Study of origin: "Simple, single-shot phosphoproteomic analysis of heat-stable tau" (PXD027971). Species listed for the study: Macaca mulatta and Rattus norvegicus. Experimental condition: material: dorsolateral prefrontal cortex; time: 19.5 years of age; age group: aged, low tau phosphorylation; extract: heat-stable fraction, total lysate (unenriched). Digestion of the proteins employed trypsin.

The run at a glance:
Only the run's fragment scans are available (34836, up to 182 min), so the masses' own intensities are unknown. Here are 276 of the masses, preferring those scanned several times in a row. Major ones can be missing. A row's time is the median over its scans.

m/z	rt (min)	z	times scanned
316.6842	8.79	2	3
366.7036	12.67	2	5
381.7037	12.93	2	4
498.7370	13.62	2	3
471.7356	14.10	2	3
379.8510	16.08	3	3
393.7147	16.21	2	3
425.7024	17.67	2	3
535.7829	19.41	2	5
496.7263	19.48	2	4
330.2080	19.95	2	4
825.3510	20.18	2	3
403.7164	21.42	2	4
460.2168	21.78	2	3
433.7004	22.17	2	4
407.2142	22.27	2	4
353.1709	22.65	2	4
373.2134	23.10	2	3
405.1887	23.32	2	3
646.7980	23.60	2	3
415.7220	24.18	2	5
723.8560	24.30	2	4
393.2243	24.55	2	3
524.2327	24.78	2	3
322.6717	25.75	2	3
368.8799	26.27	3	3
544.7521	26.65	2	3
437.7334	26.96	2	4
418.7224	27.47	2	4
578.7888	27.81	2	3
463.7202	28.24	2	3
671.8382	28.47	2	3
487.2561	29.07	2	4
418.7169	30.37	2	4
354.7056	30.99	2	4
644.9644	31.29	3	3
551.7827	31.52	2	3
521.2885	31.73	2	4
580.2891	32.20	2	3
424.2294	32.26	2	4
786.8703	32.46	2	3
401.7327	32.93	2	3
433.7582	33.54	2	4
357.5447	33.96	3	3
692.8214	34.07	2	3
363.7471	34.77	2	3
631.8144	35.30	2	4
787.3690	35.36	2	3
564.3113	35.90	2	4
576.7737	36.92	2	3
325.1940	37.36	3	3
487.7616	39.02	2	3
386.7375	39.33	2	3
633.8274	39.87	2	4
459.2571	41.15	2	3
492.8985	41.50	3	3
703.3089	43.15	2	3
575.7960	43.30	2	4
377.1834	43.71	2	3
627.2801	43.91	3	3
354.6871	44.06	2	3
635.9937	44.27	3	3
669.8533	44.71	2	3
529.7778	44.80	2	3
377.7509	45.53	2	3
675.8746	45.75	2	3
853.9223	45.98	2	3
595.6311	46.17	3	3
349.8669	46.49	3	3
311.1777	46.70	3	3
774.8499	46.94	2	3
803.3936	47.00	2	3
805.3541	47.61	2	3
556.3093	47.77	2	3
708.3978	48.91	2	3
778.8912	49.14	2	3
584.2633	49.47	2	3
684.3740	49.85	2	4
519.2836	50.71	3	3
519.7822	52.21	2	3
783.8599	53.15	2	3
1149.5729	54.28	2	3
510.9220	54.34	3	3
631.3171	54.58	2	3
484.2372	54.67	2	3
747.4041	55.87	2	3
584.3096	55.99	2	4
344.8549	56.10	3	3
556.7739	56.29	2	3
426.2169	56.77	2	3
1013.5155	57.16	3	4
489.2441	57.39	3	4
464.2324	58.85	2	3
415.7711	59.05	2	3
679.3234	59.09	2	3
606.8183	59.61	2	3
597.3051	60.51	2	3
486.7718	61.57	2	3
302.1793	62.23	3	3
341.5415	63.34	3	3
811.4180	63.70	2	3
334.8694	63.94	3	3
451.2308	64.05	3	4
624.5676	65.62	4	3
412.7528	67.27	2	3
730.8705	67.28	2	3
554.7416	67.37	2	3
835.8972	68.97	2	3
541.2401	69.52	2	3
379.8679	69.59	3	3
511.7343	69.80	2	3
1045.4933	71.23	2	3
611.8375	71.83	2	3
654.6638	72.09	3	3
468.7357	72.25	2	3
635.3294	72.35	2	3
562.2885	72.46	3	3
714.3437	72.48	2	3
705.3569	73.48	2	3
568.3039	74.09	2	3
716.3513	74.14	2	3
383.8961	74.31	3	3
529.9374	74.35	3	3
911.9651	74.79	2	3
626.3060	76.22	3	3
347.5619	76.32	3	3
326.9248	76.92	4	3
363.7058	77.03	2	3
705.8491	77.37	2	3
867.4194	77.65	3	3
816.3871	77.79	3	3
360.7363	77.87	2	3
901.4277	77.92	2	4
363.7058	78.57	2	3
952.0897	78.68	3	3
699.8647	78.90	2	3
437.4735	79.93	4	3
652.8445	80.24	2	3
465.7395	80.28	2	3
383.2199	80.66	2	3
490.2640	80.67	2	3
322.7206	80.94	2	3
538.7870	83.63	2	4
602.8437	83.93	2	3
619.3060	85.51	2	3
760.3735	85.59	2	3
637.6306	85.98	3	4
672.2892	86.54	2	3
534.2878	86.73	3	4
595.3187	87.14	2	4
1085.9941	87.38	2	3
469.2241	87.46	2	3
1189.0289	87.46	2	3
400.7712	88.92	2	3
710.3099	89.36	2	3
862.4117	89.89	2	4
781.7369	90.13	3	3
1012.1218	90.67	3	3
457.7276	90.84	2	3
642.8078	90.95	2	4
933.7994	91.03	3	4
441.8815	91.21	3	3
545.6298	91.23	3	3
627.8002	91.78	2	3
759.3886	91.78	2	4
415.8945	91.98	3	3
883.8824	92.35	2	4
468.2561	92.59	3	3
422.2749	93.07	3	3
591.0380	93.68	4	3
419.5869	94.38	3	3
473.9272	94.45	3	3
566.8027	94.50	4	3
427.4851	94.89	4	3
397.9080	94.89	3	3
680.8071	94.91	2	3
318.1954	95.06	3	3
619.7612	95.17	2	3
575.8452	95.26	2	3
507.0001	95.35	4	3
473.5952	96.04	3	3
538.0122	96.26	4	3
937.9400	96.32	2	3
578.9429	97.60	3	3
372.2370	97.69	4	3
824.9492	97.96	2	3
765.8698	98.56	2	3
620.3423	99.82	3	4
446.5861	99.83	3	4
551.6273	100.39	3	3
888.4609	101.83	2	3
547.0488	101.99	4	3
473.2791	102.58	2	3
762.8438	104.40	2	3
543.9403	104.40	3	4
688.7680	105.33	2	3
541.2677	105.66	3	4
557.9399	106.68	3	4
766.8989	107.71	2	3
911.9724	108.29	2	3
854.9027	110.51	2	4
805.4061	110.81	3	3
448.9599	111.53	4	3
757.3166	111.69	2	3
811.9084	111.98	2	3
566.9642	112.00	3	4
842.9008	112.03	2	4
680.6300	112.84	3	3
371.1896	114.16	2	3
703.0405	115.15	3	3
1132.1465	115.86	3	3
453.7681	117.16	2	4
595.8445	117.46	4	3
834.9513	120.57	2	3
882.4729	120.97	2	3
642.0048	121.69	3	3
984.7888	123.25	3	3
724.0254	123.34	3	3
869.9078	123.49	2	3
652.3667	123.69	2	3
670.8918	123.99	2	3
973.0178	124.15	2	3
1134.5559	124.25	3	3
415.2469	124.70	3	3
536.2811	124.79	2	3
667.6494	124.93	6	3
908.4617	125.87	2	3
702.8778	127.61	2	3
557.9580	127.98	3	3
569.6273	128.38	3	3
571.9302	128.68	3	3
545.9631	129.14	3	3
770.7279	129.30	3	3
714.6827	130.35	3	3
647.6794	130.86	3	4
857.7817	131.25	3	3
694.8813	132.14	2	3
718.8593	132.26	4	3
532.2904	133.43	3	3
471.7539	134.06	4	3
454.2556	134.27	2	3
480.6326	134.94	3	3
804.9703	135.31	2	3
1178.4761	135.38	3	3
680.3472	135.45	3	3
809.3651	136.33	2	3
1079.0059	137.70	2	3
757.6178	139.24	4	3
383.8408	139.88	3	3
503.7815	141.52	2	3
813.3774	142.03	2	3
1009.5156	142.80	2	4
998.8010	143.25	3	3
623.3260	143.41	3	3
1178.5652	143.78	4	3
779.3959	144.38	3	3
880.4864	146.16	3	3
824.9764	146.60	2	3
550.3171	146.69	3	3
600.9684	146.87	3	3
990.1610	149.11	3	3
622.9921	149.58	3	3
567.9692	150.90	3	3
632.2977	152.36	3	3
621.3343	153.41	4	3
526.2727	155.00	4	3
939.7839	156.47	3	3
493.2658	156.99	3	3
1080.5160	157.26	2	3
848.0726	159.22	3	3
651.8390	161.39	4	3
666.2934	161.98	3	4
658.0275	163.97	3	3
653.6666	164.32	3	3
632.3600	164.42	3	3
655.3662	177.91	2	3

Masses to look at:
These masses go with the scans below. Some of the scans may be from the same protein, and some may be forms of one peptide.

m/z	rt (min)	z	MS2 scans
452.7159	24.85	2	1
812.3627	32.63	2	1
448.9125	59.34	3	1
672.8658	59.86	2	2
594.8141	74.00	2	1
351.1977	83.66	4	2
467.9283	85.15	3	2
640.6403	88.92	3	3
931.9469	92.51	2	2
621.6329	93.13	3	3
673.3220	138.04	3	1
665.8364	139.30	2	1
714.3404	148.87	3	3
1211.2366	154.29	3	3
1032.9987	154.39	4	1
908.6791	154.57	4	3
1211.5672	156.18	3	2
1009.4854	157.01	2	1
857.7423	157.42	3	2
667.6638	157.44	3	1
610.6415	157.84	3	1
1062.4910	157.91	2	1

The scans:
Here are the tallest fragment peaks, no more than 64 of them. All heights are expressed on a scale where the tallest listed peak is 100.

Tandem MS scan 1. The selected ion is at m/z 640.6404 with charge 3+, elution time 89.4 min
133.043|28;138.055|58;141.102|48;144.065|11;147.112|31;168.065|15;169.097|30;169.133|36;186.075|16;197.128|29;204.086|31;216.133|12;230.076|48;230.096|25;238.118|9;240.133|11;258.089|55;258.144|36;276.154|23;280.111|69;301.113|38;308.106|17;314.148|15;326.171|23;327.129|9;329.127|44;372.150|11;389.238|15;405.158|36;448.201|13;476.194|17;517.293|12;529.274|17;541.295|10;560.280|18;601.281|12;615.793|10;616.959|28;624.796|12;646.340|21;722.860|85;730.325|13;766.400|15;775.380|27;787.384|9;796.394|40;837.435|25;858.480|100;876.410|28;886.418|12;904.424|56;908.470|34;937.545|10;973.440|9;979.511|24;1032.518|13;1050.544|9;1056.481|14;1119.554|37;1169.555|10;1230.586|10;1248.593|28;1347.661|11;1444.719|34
Sequence: APC(cam)FPVESKEEEQIEK 99%
From: Microtubule-associated protein (EGK_04746, G7N8T0)
Identified fragments: imm C(cam) 133.043, a2 141.102, y1 147.112, b2 169.097, PV-CO internal 169.133, PV internal 197.128, SK internal 216.133, PC(cam)-CO internal 230.096, PC(cam) internal 258.089, y2-H2O 258.144, y2 276.154, C(cam)F-CO internal 280.111, C(cam)F internal 308.106, PVE internal 326.171, b3 329.127, y3 389.238, PC(cam)F internal 405.158, a4 448.201, b4 476.194, y4 517.293, PVESK internal 541.295, y9++ 560.280, PC(cam)FPV internal 601.281, y10-H2O++ 615.793, y15+++ 616.959, y10++ 624.796, y5 646.340, y12++ 722.860, PC(cam)FPVE internal 730.325, y6 775.380, y13-H2O++ 787.384, y13++ 796.394, y14++ 876.410, y7-H2O 886.418, y7 904.424, y8 1032.518, y9 1119.554, y10-H2O 1230.586, y10 1248.593, y11 1347.661, y12 1444.719

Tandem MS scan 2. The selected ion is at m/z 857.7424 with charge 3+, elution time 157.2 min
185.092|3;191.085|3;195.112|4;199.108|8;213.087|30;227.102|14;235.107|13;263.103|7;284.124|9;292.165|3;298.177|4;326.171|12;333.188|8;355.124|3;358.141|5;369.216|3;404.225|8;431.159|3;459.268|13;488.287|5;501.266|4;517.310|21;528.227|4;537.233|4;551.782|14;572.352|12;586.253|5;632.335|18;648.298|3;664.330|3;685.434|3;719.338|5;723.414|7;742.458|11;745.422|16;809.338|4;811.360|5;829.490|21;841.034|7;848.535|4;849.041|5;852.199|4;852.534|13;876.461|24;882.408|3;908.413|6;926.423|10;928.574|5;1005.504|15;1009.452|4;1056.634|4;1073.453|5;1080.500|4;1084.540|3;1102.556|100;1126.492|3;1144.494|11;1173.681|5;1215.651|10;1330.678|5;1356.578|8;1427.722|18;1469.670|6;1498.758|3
Sequence: DFYKN(deam)GTVM(ox)APDLPEMLDLAGTR 90%
From: Microtubule-associated protein (EGK_04746, G7N8T0)
Identified fragments: PD-CO internal 185.092, PE-CO internal 199.108, PD internal 213.087, PE internal 227.102, a2 235.107, b2 263.103, APD internal 284.124, YK internal 292.165, PDL internal 326.171, y3 333.188, PEM internal 358.141, y4 404.225, M(ox)APD internal 431.159, y5 517.310, b9-H2O++ 528.227, b9++ 537.233, y10++ 551.782, PEMLD internal 586.253, y6 632.335, y7 745.422, y8 876.461, b8-H2O 908.413, b8 926.423, y9 1005.504, b9 1073.453, b10-CH4SO 1080.500, y10-H2O 1084.540, y10 1102.556, b10-H2O 1126.492, b10 1144.494, y11 1215.651, y12 1330.678, b12 1356.578, y13 1427.722, b13 1469.670, y14 1498.758

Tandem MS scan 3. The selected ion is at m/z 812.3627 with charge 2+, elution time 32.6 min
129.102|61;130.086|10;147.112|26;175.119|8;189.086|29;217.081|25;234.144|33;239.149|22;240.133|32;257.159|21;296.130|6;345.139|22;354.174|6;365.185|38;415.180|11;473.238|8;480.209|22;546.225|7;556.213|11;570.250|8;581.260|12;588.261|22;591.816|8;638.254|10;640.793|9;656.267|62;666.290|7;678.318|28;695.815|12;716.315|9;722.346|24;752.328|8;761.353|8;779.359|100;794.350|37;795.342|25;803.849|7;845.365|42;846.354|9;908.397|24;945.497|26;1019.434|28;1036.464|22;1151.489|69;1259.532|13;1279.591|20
Sequence: SEQKDQEPTTDMSK 99%
From: Microtubule-associated protein (EGK_04746, G7N8T0)
Identified fragments: y1-H2O 129.102, y1-NH3 130.086, y1 147.112, a2 189.086, b2 217.081, y2 234.144, QK internal 257.159, b3 345.139, y3 365.185, PTTD internal 415.180, b4 473.238, y4 480.209, PTTDM internal 546.225, b5-H2O 570.250, y5 581.260, b5 588.261, y12-NH3++ 695.815, b6 716.315, y7-H2O 761.353, y7 779.359, p-NH3++ 803.849, b7 845.365, y8 908.397, y9-NH3 1019.434, y9 1036.464, y10 1151.489, b11 1259.532, y11 1279.591

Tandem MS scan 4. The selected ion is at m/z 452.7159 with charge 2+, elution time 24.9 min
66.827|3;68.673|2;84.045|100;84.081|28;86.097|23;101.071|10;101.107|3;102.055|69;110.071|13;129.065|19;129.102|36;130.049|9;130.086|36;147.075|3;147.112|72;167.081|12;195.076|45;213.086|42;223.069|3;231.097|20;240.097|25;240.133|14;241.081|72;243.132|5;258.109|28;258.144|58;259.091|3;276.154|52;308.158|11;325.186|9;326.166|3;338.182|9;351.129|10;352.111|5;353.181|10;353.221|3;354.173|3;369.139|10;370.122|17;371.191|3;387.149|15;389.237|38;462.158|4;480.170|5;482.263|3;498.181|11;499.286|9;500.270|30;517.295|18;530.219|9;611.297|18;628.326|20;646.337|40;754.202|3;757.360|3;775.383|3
Against scan 1, the neutral mass is about 1015.48 Da lighter. Recurring here: scan 1's y1, y2, y3, y4, y5 and y6.
Sequence: EEEQIEK 99%
From: Microtubule-associated protein (EGK_04746, G7N8T0)
Identified fragments: imm E-H2O 84.045, imm K-NH3 84.081, imm L/I 86.097, imm Q 101.071, imm K 101.107, a1 102.055, y1-H2O 129.102, y1-NH3 130.086, y1 147.112, a2 231.097, EQ-H2O internal 240.097, b2-H2O 241.081, IE internal 243.132, EQ internal 258.109, y2-H2O 258.144, b2 259.091, y2 276.154, EQI-H2O internal 353.181, EEQ-H2O internal 369.139, b3-H2O 370.122, EQI internal 371.191, EEQ internal 387.149, y3 389.237, b4-H2O 498.181, y4-H2O 499.286, y4-NH3 500.270, y4 517.295, y5-H2O 628.326, y5 646.337, y6 775.383

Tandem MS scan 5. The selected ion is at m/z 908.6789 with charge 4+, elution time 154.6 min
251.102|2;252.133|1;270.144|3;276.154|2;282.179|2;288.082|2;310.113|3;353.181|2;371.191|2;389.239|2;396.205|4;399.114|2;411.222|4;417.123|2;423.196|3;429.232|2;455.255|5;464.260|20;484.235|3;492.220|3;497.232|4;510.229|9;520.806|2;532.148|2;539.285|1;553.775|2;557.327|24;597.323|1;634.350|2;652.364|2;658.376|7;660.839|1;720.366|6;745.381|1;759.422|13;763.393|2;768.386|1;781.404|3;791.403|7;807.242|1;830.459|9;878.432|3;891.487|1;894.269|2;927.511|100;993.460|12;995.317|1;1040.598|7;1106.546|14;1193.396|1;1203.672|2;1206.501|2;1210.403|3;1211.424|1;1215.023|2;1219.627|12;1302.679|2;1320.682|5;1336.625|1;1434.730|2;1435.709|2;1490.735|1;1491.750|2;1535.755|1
Sequence: GHDLSPLASDILTNTSGSMDEGDDYLPATTPALEK 99%
From: Microtubule-associated protein (EGK_04746, G7N8T0)
Identified fragments: PAT-H2O internal 252.133, PAT internal 270.144, y2 276.154, PLA internal 282.179, GDD internal 288.082, b3 310.113, PATT internal 371.191, y3 389.239, b8++ 396.205, PALE internal 411.222, DEGD internal 417.123, b4 423.196, SDIL internal 429.232, y9-H2O++ 455.255, y9++ 464.260, PLASD internal 484.235, b5-H2O 492.220, b10++ 497.232, b5 510.229, y10++ 520.806, b11++ 553.775, y5 557.327, PLASDI internal 597.323, y6 658.376, b13++ 660.839, b7 720.366, y7 759.422, b15++ 768.386, b8 791.403, y8 830.459, b9 878.432, y9 927.511, b10 993.460, y10 1040.598, b11 1106.546, b24-NH3++ 1206.501, b24++ 1215.023, b12 1219.627, b13 1320.682, b14 1434.730, y14 1490.735, y14 M+1 1491.750, b15 1535.755

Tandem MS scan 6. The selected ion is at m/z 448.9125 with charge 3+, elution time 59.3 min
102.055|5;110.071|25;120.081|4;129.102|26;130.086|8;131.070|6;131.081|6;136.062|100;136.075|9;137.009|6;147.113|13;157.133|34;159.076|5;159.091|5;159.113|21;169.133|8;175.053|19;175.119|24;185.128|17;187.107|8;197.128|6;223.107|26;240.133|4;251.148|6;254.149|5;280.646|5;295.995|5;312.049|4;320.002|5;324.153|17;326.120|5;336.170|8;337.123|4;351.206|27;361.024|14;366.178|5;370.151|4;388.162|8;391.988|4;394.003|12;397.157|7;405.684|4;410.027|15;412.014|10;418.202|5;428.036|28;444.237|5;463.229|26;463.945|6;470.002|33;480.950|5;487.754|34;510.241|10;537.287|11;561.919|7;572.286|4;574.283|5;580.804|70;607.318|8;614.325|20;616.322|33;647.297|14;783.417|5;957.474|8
Sequence: LASVSADAEVARR 99%
From: Microtubule-associated protein (EGK_04746, G7N8T0)
Identified fragments: imm E 102.055, a2 157.133, y1 175.119, b2 185.128, b3-H2O 254.149, y6++ 351.206, y8++ 444.237, y9++ 487.754, y10++ 537.287, y11-NH3++ 572.286, y11++ 580.804, y12-H2O++ 607.318, y12++ 616.322, y9-NH3 957.474

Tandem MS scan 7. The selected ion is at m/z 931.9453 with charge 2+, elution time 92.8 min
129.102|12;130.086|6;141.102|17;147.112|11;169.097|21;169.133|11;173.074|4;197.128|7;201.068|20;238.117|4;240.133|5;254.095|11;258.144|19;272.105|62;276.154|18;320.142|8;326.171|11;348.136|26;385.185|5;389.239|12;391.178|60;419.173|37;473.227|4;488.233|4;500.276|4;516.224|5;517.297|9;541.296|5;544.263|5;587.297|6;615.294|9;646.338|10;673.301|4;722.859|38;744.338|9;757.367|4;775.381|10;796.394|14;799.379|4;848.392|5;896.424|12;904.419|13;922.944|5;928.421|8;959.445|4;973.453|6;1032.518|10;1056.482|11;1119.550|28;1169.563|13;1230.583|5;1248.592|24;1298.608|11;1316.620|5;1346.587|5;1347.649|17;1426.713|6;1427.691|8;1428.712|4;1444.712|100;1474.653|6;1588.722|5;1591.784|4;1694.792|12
Relative to scan 1, this peptide measures about 57.02 Da lighter. Recurring here: scan 1's y7, y8, y9, y10, y11, y12, y12++ and y13++. Shifted by that mass: scan 1's b3 to 272.105, b4 to 419.173.
Sequence: APCFPVESKEEEQIEK 99%
From: Microtubule-associated protein (EGK_04746, G7N8T0)
Identified fragments: y1-H2O 129.102, y1-NH3 130.086, a2 141.102, y1 147.112, b2 169.097, PV-CO internal 169.133, PC-CO internal 173.074, PV internal 197.128, PC internal 201.068, b3-H2O 254.095, y2-H2O 258.144, b3 272.105, y2 276.154, PVE internal 326.171, PCF internal 348.136, y3 389.239, a4 391.178, b4 419.173, a5 488.233, b5 516.224, y4 517.297, PVESK internal 541.296, a6 587.297, b6 615.294, y5 646.338, PCFPVE internal 673.301, y12++ 722.859, b7 744.338, y6-H2O 757.367, y6 775.381, y13++ 796.394, y15++ 896.424, y7 904.419, p-H2O++ 922.944, y8 1032.518, y9 1119.550, y10-H2O 1230.583, y10 1248.592, b12 1346.587, y11 1347.649, y12-H2O 1426.713, y12-NH3 1427.691, y12 1444.712, b13 1474.653, y13 1591.784, y14 1694.792

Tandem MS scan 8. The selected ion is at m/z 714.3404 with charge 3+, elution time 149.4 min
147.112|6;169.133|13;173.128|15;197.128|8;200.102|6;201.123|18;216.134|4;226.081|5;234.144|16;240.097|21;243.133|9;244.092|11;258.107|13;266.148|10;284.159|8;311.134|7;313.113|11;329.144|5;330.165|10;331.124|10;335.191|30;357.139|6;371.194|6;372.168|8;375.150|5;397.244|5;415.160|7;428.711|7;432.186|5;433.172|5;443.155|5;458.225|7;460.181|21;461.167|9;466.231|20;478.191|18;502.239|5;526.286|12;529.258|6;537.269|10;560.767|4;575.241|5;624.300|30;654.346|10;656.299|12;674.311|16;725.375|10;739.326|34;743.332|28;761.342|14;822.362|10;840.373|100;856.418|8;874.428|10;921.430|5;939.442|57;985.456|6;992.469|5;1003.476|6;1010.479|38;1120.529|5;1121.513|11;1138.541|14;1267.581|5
Sequence: QDSFPVSLEQAVTDSAMTSK 99%
From: Microtubule-associated protein (EGK_04746, G7N8T0)
Identified fragments: y1 147.112, PV-CO internal 169.133, SL-CO internal 173.128, PV internal 197.128, QA internal 200.102, SL internal 201.123, y2-H2O 216.134, b2-H2O 226.081, y2 234.144, EQ-H2O internal 240.097, LE internal 243.133, b2 244.092, EQ internal 258.107, PVS-H2O internal 266.148, PVS internal 284.159, EQA-H2O internal 311.134, b3-H2O 313.113, EQA internal 329.144, SLE internal 330.165, b3 331.124, y3 335.191, LEQ internal 371.194, TDSA internal 375.150, PVSL internal 397.244, SLEQ internal 458.225, b4-H2O 460.181, b4-NH3 461.167, y4 466.231, b4 478.191, PVSLE internal 526.286, y5 537.269, y11-H2O++ 560.767, b5 575.241, y6 624.300, PVSLEQ internal 654.346, b6-H2O 656.299, b6 674.311, y7 739.326, b7-H2O 743.332, b7 761.342, y8-H2O 822.362, y8 840.373, b8-H2O 856.418, b8 874.428, y9-H2O 921.430, y9 939.442, b9-H2O 985.456, y10-H2O 992.469, b9 1003.476, y10 1010.479, y11-H2O 1120.529, y11-NH3 1121.513, y11 1138.541, y12 1267.581

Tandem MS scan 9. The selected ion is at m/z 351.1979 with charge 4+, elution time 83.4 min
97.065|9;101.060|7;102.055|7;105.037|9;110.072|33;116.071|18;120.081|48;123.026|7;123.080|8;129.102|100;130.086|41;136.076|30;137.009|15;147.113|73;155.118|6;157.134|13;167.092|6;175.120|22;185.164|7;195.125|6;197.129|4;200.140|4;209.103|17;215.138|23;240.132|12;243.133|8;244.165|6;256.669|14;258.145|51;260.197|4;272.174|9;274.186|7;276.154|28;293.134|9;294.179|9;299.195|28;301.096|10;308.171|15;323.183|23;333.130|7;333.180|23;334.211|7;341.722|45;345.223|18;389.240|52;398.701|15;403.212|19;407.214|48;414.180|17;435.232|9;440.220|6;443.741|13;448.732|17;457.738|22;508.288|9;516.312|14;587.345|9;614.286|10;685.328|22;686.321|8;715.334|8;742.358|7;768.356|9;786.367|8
Sequence: KANDRLDTVIEK 99%
From: Microtubule-associated protein (EGK_04746, G7N8T0)
Identified fragments: imm E 102.055, y1-H2O 129.102, y1-NH3 130.086, y1 147.113, y3++ 195.125, b2 200.140, y2-H2O 258.145, y2 276.154, y3 389.240, b7-NH3++ 398.701, b7++ 407.214, b8-H2O++ 448.732, b8++ 457.738

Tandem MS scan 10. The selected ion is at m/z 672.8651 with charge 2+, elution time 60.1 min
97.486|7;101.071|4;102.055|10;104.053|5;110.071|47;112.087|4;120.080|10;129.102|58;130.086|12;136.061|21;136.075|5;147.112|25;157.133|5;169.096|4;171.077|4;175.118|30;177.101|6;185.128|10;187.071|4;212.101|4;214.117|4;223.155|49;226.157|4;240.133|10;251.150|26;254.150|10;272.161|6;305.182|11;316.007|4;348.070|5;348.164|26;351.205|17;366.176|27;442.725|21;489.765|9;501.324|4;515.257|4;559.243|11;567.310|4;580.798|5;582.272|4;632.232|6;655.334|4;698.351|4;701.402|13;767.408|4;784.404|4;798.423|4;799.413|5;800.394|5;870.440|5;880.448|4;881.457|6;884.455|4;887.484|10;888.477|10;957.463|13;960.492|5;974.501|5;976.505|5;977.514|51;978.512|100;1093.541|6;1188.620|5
Same neutral mass as scan 6, at another charge. The peaks in common include scan 6's b2, y1, y6++ and y11++.
Sequence: LASVSADAEVARR 99%
From: Microtubule-associated protein (EGK_04746, G7N8T0)
Identified fragments: imm E 102.055, imm R-NH3 112.087, a2 157.133, y1 175.118, b2 185.128, b3-H2O 254.150, b3 272.161, y6++ 351.205, y4 501.324, y11++ 580.798, y6 701.402, y7-H2O 798.423, y8-NH3 870.440, y9-NH3 957.463, y9 974.501

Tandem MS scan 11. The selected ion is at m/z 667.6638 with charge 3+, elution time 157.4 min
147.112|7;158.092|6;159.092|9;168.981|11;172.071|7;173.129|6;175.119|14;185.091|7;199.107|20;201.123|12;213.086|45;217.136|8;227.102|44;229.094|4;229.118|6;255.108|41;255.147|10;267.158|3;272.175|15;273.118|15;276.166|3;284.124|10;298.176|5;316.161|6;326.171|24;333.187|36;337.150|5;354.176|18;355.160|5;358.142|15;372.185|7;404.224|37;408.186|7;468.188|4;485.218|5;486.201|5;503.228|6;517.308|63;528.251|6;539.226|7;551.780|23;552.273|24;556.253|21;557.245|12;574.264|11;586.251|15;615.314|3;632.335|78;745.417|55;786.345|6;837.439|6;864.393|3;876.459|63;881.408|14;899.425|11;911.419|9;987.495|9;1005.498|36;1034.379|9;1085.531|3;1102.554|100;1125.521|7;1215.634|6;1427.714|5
Compared with scan 2, the neutral mass is about 570.24 Da lighter. The peaks in common include that scan's y6, y7, y8, y9, y10, y10++, y11 and y13. Moved by the same mass: that scan's b9 to 503.228 (b5 here), b10 to 574.264 (b6 here), b12 to 786.345 (b8 here), b13 to 899.425 (b9 here).
Sequence: NGTVMAPDLPEMLDLAGTR 99%
From: Microtubule-associated protein (EGK_04746, G7N8T0)
Identified fragments: y1-NH3 158.092, b2 172.071, TV-CO internal 173.129, y1 175.119, PD-CO internal 185.091, PE-CO internal 199.107, TV internal 201.123, PD internal 213.086, PE internal 227.102, DL internal 229.118, b3-H2O 255.108, b3 273.118, y2 276.166, APD internal 284.124, y3-NH3 316.161, PDL internal 326.171, y3 333.187, b4-H2O 354.176, b4-NH3 355.160, PEM internal 358.142, b4 372.185, y4 404.224, b5-H2O 485.218, b5-NH3 486.201, b5 503.228, y5 517.308, y10++ 551.780, b6-H2O 556.253, b6 574.264, PEMLD internal 586.251, y6-NH3 615.314, y6 632.335, y7 745.417, b8 786.345, y8 876.459, b9-H2O 881.408, b9 899.425, y9-H2O 987.495, y9 1005.498, y10-NH3 1085.531, y10 1102.554, b11 1125.521, y11 1215.634, y13 1427.714

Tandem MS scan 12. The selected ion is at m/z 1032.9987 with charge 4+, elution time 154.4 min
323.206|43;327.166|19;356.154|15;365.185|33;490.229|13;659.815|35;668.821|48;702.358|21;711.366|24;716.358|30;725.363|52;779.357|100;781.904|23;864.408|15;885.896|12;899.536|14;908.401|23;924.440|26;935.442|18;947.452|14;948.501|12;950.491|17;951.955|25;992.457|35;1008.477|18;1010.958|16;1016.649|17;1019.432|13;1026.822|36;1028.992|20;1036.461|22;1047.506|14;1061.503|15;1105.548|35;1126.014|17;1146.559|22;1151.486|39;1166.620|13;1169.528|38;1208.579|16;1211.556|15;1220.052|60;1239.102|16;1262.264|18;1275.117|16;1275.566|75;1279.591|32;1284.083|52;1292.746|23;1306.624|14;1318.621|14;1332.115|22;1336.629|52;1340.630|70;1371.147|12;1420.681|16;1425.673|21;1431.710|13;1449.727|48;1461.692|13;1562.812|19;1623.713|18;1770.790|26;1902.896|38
Relative to scan 3, the neutral mass is about 2505.25 Da heavier. Recurring here: scan 3's y3, y7, y8, y9 and y10.
Sequence: ESKPPKPADEEAGIIQTSTEHIFSEQKDQEPTTDMSK 99%
From: Microtubule-associated protein (EGK_04746, G7N8T0)
Identified fragments: KPP internal 323.206, b3-H2O 327.166, y3 365.185, b13-H2O++ 659.815, b13++ 668.821, b14-H2O++ 716.358, b14++ 725.363, y7 779.357, b15++ 781.904, y15++ 885.896, y8 908.401, b9 950.491, y17++ 1010.958, y9-NH3 1019.432, y9 1036.461, y19++ 1126.014, y10 1151.486, y20++ 1169.528, b11 1208.579, y21++ 1220.052, y34+++ 1262.264, y22-NH3++ 1275.566, y22++ 1284.083, b13-H2O 1318.621, y23-NH3++ 1332.115, b13 1336.629, y23++ 1340.630, b14-H2O 1431.710, b14 1449.727, b15 1562.812, y14 1623.713, y15 1770.790

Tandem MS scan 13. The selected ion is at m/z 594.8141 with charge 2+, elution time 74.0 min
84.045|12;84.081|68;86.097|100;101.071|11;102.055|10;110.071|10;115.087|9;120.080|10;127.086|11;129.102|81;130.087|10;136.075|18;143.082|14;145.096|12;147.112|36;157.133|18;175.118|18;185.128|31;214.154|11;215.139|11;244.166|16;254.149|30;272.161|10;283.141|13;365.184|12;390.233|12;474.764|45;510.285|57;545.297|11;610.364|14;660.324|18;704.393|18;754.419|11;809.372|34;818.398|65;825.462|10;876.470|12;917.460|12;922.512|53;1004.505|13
Relative to scan 10, the neutral mass is about 156.10 Da lighter. The peaks in common include that scan's b2, b3 and y1. Moved by the same mass: scan 10's y6 to 545.297 (y5 here), y9 to 818.398 (y8 here).
Sequence: LASVSADAEVAR 99%
From: Microtubule-associated protein (EGK_04746, G7N8T0)
Identified fragments: imm E-H2O 84.045, imm L/I 86.097, imm E 102.055, a2 157.133, y1 175.118, b2 185.128, a3 244.166, b3-H2O 254.149, b3 272.161, y5 545.297, y6 660.324, y8 818.398, y9 917.460, y10 1004.505
Further peaks fit a co-eluting peptide: AALAHSEEVTASQVAATK/3 at m/z 595.31, with b2 143.082, y1 147.112, y4 390.233, y7 704.393, b8 809.372, y9 876.470

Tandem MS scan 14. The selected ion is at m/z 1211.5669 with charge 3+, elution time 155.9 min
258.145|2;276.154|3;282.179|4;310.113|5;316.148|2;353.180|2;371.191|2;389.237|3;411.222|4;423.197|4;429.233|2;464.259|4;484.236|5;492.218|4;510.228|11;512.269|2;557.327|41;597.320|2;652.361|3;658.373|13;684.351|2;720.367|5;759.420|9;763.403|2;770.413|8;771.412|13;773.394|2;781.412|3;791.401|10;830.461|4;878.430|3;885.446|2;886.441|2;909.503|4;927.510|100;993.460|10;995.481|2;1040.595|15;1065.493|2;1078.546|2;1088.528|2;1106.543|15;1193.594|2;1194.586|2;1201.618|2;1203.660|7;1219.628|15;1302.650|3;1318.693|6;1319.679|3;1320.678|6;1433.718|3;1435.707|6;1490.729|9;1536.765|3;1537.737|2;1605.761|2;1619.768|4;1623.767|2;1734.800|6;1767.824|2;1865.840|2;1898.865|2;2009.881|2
Compared with scan 5, this peptide measures about 0.99 Da heavier. The peaks in common include scan 5's y5, y6, y7, y8, y9, y9++, y10 and y14. Shifted by that mass: scan 5's b14 to 1435.707, b15 to 1536.765.
Sequence: GHDLSPLASDILTN(deam)TSGSMDEGDDYLPATTPALEK 98%
From: Microtubule-associated protein (EGK_04746, G7N8T0)
Identified fragments: y2-H2O 258.145, y2 276.154, PLA internal 282.179, b3 310.113, DLS internal 316.148, PATT internal 371.191, y3 389.237, PALE internal 411.222, b4 423.197, SDIL internal 429.233, y9++ 464.259, PLASD internal 484.236, b5-H2O 492.218, b5 510.228, y5 557.327, PLASDI internal 597.320, y6 658.373, b7 720.367, y7 759.420, a8 763.403, b8-H2O 773.394, b8 791.401, y8 830.461, b9 878.430, y9-H2O 909.503, y9 927.510, b10 993.460, y10 1040.595, a11 1078.546, b11-H2O 1088.528, b11 1106.543, b12-H2O 1201.618, y11 1203.660, b12 1219.628, b13-H2O 1302.650, y12 1318.693, b13 1320.678, y13 1433.718, b14 1435.707, y14 1490.729, b15 1536.765, y31++ 1605.761, y15 1619.768, b16 1623.767, y16 1734.800, b18 1767.824, y17 1865.840, b19 1898.865, y19 2009.881

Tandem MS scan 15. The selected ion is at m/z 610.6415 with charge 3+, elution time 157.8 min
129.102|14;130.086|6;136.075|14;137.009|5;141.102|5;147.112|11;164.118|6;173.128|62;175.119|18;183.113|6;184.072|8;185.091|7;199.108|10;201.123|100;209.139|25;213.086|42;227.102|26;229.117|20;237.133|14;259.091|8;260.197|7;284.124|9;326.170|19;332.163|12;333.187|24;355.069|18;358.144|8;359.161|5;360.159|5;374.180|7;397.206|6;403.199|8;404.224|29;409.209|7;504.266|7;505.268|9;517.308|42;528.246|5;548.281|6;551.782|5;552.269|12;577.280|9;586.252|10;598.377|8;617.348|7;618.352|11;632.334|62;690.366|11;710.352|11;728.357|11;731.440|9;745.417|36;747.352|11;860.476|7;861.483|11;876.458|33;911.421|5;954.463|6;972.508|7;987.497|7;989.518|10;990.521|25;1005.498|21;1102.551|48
Relative to scan 11, this peptide measures about 171.07 Da lighter. Recurring here: scan 11's y4, y5, y6, y7, y8, y9, y10 and y10++. Shifted by that mass: that scan's b4 to 201.123 (b2 here), b5 to 332.163 (b3 here), b6 to 403.199 (b4 here), b9 to 728.357 (b7 here), b11 to 954.463 (b9 here).
Sequence: TVMAPDLPEMLDLAGTR 99%
From: Microtubule-associated protein (EGK_04746, G7N8T0)
Identified fragments: a2 173.128, y1 175.119, b2-H2O 183.113, PD-CO internal 185.091, PE-CO internal 199.108, b2 201.123, PD internal 213.086, PE internal 227.102, DL internal 229.117, APD internal 284.124, PDL internal 326.170, b3 332.163, y3 333.187, PEM internal 358.144, MLD internal 360.159, APDL internal 397.206, b4 403.199, y4 404.224, y5 517.308, y10++ 551.782, PEMLD internal 586.252, y6 632.334, b7-H2O 710.352, b7 728.357, y7 745.417, y8 876.458, b9 954.463, y9-H2O 987.497, y9 1005.498, y10 1102.551

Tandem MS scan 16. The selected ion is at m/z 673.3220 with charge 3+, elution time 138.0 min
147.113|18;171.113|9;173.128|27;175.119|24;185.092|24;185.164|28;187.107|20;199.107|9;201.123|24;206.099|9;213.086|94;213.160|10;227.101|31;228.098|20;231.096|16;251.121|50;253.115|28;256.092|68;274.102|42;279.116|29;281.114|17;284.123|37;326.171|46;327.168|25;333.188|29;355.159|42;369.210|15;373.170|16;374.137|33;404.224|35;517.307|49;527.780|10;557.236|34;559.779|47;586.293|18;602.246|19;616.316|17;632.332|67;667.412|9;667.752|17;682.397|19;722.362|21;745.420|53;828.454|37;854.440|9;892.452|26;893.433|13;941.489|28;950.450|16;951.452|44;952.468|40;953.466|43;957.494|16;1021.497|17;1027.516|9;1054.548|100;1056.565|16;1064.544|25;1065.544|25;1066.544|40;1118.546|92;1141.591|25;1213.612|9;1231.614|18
Against scan 2, this peptide measures about 553.26 Da lighter. Recurring here: that scan's y3, y4, y5, y6 and y7. Shifted by that mass: that scan's b8 to 373.170 (b4 here).
Sequence: N(deam)GTVMAPDLPEM(ox)LDLAGTR 98%
From: Microtubule-associated protein (EGK_04746, G7N8T0)
Identified fragments: y1 175.119, b3-H2O 256.092, b3 274.102, APD internal 284.123, PDL internal 326.171, y3 333.188, b4-H2O 355.159, b4 373.170, PEM(ox) internal 374.137, y4 404.224, y5 517.307, y10-CH4SO++ 527.780, b6-H2O 557.236, y10++ 559.779, PEM(ox)LD internal 602.246, y11++ 616.316, y6 632.332, y13++ 722.362, y7 745.420, y8-CH4SO 828.454, y8 892.452, y9-CH4SO 957.494, y9 1021.497, y10-CH4SO 1054.548, y10 1118.546, y11-H2O 1213.612, y11 1231.614

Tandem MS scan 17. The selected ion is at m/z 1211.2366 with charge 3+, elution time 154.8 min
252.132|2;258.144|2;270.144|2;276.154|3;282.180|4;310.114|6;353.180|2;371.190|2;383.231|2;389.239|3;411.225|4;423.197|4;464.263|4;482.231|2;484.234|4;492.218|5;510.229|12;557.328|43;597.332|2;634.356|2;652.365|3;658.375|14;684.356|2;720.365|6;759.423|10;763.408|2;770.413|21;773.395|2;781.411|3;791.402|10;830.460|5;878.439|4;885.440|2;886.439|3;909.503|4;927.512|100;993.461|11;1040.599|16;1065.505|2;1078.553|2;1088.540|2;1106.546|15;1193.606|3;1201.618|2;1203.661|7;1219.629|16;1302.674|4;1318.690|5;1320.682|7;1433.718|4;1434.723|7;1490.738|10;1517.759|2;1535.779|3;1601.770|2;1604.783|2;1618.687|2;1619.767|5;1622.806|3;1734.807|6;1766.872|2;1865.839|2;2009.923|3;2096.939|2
The same neutral mass as scan 5, at another charge and at about the same time. Recurring here: scan 5's y5, y6, y7, y8, y9, y9++, y10 and y14.
Sequence: GHDLSPLASDILTNTSGSMDEGDDYLPATTPALEK 99%
From: Microtubule-associated protein (EGK_04746, G7N8T0)
Identified fragments: PAT-H2O internal 252.132, y2-H2O 258.144, PAT internal 270.144, y2 276.154, PLA internal 282.180, b3 310.114, PATT internal 371.190, LPAT internal 383.231, y3 389.239, PALE internal 411.225, b4 423.197, y9++ 464.263, a5 482.231, b5-H2O 492.218, b5 510.229, y5 557.328, y6 658.375, b7 720.365, y7 759.423, a8 763.408, b8-H2O 773.395, b8 791.402, y8 830.460, b9 878.439, y9-H2O 909.503, y9 927.512, b10 993.461, y10 1040.599, a11 1078.553, b11-H2O 1088.540, b11 1106.546, b12-H2O 1201.618, y11 1203.661, b12 1219.629, b13-H2O 1302.674, y12 1318.690, b13 1320.682, y13 1433.718, b14 1434.723, y14 1490.738, b15-H2O 1517.759, b15 1535.779, y15-H2O 1601.770, b16-H2O 1604.783, y15 1619.767, b16 1622.806, y16 1734.807, b18 1766.872, y17 1865.839, y19 2009.923, y20 2096.939

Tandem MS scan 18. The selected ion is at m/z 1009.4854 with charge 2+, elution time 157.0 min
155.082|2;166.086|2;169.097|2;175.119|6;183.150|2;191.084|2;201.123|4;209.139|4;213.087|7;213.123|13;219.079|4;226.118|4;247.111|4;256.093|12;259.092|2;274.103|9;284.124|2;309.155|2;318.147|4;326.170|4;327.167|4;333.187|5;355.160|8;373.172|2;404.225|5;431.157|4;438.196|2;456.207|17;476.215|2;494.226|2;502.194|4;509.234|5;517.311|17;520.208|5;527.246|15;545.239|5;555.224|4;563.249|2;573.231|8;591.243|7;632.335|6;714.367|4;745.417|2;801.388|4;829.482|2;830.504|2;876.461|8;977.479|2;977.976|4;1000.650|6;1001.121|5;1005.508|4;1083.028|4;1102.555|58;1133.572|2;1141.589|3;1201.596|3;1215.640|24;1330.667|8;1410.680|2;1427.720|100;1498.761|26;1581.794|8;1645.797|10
Same neutral mass as scan 16, in a different charge state, but 19 min later. A modification may sit on another residue here, which would move the fragments between the two sites. Shared peaks include that scan's b3, b4, y1, y3, y4, y5, y6 and y7.
Sequence: N(deam)GTVM(ox)APDLPEMLDLAGTR 98%
From: Microtubule-associated protein (EGK_04746, G7N8T0)
Identified fragments: AP internal 169.097, y1 175.119, M(ox)A-CO internal 191.084, TV internal 201.123, PD internal 213.087, M(ox)A internal 219.079, VM(ox) internal 247.111, b3-H2O 256.093, b3 274.103, APD internal 284.124, VM(ox)A internal 318.147, PDL internal 326.170, y3 333.187, b4-H2O 355.160, b4 373.172, y4 404.225, M(ox)APD internal 431.157, b5-CH4SO 456.207, b5-H2O 502.194, y5 517.311, b5 520.208, b6-CH4SO 527.246, a6 563.249, b6-H2O 573.231, b6 591.243, y6 632.335, y13++ 714.367, y7 745.417, y8 876.461, p-CH4SO++ 977.479, p-CH4SO++ M+1 977.976, y9 1005.508, y10 1102.555, y11 1215.640, y12 1330.667, y13-NH3 1410.680, y13 1427.720, y14 1498.761, y15-CH4SO 1581.794, y15 1645.797

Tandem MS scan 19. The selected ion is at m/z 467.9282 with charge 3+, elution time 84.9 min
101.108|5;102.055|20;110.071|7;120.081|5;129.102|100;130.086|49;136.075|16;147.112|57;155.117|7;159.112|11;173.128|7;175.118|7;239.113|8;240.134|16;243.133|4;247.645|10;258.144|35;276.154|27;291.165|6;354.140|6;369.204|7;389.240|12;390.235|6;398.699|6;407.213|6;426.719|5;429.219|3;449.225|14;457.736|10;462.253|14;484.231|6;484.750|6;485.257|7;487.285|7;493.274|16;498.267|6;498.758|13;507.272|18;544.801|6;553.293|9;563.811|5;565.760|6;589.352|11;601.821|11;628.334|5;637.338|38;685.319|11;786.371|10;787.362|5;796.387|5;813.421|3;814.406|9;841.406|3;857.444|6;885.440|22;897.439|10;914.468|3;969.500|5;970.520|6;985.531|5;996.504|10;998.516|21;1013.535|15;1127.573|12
Same neutral mass as scan 9, in a different charge state. Recurring here: that scan's b7++, b8++, y1, y2 and y3.
Sequence: KANDRLDTVIEK 99%
From: Microtubule-associated protein (EGK_04746, G7N8T0)
Identified fragments: a1 101.108, imm E 102.055, y1-H2O 129.102, y1-NH3 130.086, y1 147.112, IE internal 243.133, y2-H2O 258.144, y2 276.154, y3 389.240, b7-NH3++ 398.699, b7++ 407.213, b8-NH3++ 449.225, b8++ 457.736, p-NH3+++ 462.253, y8++ 487.285, b9-H2O++ 498.267, b9-NH3++ 498.758, b9++ 507.272, y9++ 544.801, b10++ 563.811, y5 589.352, y10++ 601.821, b11++ 628.334, y11++ 637.338, b7-NH3 796.387, b7 813.421, b8-NH3 897.439, b8 914.468, b9-NH3 996.504, b9 1013.535

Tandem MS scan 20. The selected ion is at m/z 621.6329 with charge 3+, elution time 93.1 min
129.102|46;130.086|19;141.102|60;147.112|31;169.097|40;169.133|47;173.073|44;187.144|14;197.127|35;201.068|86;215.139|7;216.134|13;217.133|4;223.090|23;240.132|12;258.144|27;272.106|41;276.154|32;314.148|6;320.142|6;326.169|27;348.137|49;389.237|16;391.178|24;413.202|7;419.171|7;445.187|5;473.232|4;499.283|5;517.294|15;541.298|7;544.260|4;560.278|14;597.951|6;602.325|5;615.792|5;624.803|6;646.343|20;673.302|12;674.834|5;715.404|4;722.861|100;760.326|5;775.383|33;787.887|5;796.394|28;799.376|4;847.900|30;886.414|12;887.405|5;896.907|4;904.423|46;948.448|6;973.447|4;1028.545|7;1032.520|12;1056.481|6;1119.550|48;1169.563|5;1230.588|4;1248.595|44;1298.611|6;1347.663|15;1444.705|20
The same neutral mass as scan 7, in a different charge state and at about the same time. The peaks in common include scan 7's y7, y8, y9, y10, y11, y12, y12++ and y13++.
Sequence: APCFPVESKEEEQIEK 99%
From: Microtubule-associated protein (EGK_04746, G7N8T0)
Identified fragments: y1-H2O 129.102, y1-NH3 130.086, a2 141.102, y1 147.112, b2 169.097, PV-CO internal 169.133, PC-CO internal 173.073, PV internal 197.127, PC internal 201.068, SK internal 216.134, y2-H2O 258.144, b3 272.106, y2 276.154, PVE internal 326.169, PCF internal 348.137, y3 389.237, a4 391.178, PVES internal 413.202, b4 419.171, PCFP internal 445.187, y4-H2O 499.283, y4 517.294, PVESK internal 541.298, PCFPV internal 544.260, y9++ 560.278, y15+++ 597.951, y10-H2O++ 615.792, y10++ 624.803, y5 646.343, PCFPVE internal 673.302, y12++ 722.861, y6 775.383, y13-NH3++ 787.887, y13++ 796.394, y14++ 847.900, y7-H2O 886.414, y7-NH3 887.405, y7 904.423, y8 1032.520, y9 1119.550, y10-H2O 1230.588, y10 1248.595, y11 1347.663, y12 1444.705

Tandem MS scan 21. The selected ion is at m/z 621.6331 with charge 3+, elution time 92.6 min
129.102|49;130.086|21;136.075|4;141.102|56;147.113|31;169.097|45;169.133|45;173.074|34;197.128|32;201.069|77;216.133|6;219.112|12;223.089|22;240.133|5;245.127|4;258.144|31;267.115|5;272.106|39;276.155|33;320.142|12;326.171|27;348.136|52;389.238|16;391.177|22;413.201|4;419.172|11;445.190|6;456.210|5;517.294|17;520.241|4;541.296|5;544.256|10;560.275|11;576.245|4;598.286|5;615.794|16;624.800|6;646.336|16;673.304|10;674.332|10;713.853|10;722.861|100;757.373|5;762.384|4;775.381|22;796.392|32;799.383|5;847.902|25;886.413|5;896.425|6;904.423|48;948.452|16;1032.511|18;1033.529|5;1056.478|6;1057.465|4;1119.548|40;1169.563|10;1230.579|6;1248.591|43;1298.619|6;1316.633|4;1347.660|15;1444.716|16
Same precursor as scan 20. Recurring here: scan 20's y9++, y10, y10++, y11, y12, y12++, y13++ and y14++.
Sequence: APCFPVESKEEEQIEK 99%
From: Microtubule-associated protein (EGK_04746, G7N8T0)
Identified fragments: y1-H2O 129.102, y1-NH3 130.086, a2 141.102, y1 147.113, b2 169.097, PV-CO internal 169.133, PC-CO internal 173.074, PV internal 197.128, PC internal 201.069, SK internal 216.133, FP internal 245.127, y2-H2O 258.144, b3 272.106, y2 276.155, PVE internal 326.171, PCF internal 348.136, y3 389.238, a4 391.177, PVES internal 413.201, b4 419.172, PCFP internal 445.190, y4 517.294, PVESK internal 541.296, PCFPV internal 544.256, y9++ 560.275, y10-H2O++ 615.794, y10++ 624.800, y5 646.336, PCFPVE internal 673.304, y11++ 674.332, y12-H2O++ 713.853, y12++ 722.861, y6-H2O 757.373, y6 775.381, y13++ 796.392, y14++ 847.902, y7-H2O 886.413, y15++ 896.425, y7 904.423, y8 1032.511, y9 1119.548, y10-H2O 1230.579, y10 1248.591, y11 1347.660, y12 1444.716

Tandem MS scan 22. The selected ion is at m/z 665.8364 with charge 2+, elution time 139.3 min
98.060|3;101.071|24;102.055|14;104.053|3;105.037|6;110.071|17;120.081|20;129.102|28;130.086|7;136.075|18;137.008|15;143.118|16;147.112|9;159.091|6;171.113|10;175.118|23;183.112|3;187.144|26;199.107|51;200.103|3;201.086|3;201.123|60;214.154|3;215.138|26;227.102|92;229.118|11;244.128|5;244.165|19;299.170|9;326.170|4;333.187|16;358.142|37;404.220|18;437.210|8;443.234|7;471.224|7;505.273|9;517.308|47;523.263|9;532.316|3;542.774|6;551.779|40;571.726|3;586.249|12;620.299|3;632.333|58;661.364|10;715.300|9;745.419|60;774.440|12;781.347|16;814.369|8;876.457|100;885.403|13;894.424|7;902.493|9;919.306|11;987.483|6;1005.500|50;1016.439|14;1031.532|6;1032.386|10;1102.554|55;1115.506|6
Compared with scan 15, the neutral mass is about 499.24 Da lighter. The peaks in common include scan 15's y4, y5, y6, y7, y8, y9, y10 and y10++. Moved by the same mass: scan 15's b7 to 229.118 (b2 here).
Sequence: DLPEMLDLAGTR 99%
From: Microtubule-associated protein (EGK_04746, G7N8T0)
Identified fragments: imm E 102.055, imm M 104.053, y1 175.118, PE-CO internal 199.107, a2 201.123, PE internal 227.102, b2 229.118, b3 326.170, y3 333.187, PEM internal 358.142, y4 404.220, LPEM internal 471.224, y5 517.308, y10-H2O++ 542.774, y10++ 551.779, b5 586.249, y6 632.333, y7 745.419, b7 814.369, y8 876.457, y9-H2O 987.483, y9 1005.500, y10 1102.554

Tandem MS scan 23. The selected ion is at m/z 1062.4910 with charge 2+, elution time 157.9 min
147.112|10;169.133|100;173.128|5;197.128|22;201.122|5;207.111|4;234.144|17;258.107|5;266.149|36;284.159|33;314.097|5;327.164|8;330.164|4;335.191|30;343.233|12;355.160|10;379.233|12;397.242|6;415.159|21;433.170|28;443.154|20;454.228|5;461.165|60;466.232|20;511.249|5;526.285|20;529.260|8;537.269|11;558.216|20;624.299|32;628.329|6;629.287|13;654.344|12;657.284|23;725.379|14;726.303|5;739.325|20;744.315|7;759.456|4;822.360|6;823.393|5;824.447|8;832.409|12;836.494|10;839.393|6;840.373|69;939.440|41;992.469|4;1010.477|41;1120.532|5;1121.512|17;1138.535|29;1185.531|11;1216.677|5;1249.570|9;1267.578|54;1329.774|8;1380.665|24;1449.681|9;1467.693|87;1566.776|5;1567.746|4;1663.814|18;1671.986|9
Against scan 8, the neutral mass is about 17.03 Da lighter. Recurring here: scan 8's y5, y6, y7, y8, y9, y10, y11 and y12. Moved by the same mass: scan 8's b3 to 314.097, b4 to 461.165, b5 to 558.216, b6 to 657.284, b7 to 744.315.
Sequence: (pyro)-QDSFPVSLEQAVTDSAMTSK 99%
From: Microtubule-associated protein (EGK_04746, G7N8T0)
Identified fragments: y1 147.112, PV-CO internal 169.133, SL-CO internal 173.128, PV internal 197.128, SL internal 201.122, y2 234.144, EQ internal 258.107, PVS-H2O internal 266.149, PVS internal 284.159, b3 314.097, SLE internal 330.164, y3 335.191, PVSL internal 397.242, a4 433.170, b4-H2O 443.154, b4 461.165, y4 466.232, PVSLE internal 526.285, y5 537.269, b5 558.216, y6 624.299, a6 629.287, PVSLEQ internal 654.344, b6 657.284, b7-H2O 726.303, y7 739.325, b7 744.315, y8-H2O 822.360, y16++ 832.409, b8-H2O 839.393, y8 840.373, y9 939.440, y10-H2O 992.469, y10 1010.477, y11-H2O 1120.532, y11-NH3 1121.512, y11 1138.535, b11 1185.531, y12-H2O 1249.570, y12 1267.578, y13 1380.665, y14-H2O 1449.681, y14 1467.693, y16 1663.814

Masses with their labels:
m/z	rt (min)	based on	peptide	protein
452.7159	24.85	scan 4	EEEQIEK	Microtubule-associated protein (G7N8T0)
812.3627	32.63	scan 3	SEQKDQEPTTDMSK	Microtubule-associated protein (G7N8T0)
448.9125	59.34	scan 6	LASVSADAEVARR	Microtubule-associated protein (G7N8T0)
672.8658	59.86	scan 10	LASVSADAEVARR	Microtubule-associated protein (G7N8T0)
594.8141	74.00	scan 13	LASVSADAEVAR	Microtubule-associated protein (G7N8T0)
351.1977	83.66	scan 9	KANDRLDTVIEK	Microtubule-associated protein (G7N8T0)
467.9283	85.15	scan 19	KANDRLDTVIEK	Microtubule-associated protein (G7N8T0)
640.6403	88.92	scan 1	APC(cam)FPVESKEEEQIEK	Microtubule-associated protein (G7N8T0)
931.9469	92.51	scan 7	APCFPVESKEEEQIEK	Microtubule-associated protein (G7N8T0)
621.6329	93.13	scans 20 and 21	APCFPVESKEEEQIEK	Microtubule-associated protein (G7N8T0)
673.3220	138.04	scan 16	N(deam)GTVMAPDLPEM(ox)LDLAGTR	Microtubule-associated protein (G7N8T0)
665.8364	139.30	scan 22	DLPEMLDLAGTR	Microtubule-associated protein (G7N8T0)
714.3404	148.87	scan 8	QDSFPVSLEQAVTDSAMTSK	Microtubule-associated protein (G7N8T0)
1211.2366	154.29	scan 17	GHDLSPLASDILTNTSGSMDEGDDYLPATTPALEK	Microtubule-associated protein (G7N8T0)
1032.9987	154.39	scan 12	ESKPPKPADEEAGIIQTSTEHIFSEQKDQEPTTDMSK	Microtubule-associated protein (G7N8T0)
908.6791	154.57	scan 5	GHDLSPLASDILTNTSGSMDEGDDYLPATTPALEK	Microtubule-associated protein (G7N8T0)
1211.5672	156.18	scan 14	GHDLSPLASDILTN(deam)TSGSMDEGDDYLPATTPALEK	Microtubule-associated protein (G7N8T0)
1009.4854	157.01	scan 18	N(deam)GTVM(ox)APDLPEMLDLAGTR	Microtubule-associated protein (G7N8T0)
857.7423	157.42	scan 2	DFYKN(deam)GTVM(ox)APDLPEMLDLAGTR	Microtubule-associated protein (G7N8T0)
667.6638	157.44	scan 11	NGTVMAPDLPEMLDLAGTR	Microtubule-associated protein (G7N8T0)
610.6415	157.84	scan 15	TVMAPDLPEMLDLAGTR	Microtubule-associated protein (G7N8T0)
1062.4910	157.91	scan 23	(pyro)-QDSFPVSLEQAVTDSAMTSK	Microtubule-associated protein (G7N8T0)

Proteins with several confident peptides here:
- Scans 1, 2, 3, 4, 5, 6, 7, 8, 9, 10, 11, 12, 13, 14, 15, 16, 17, 18, 19, 20, 21, 22 and 23: 13 peptides of Microtubule-associated protein (EGK_04746, G7N8T0). These scans cover residues 459-515, 721-771, 794-816, 819-831 and 955-966 of its 1827 residues.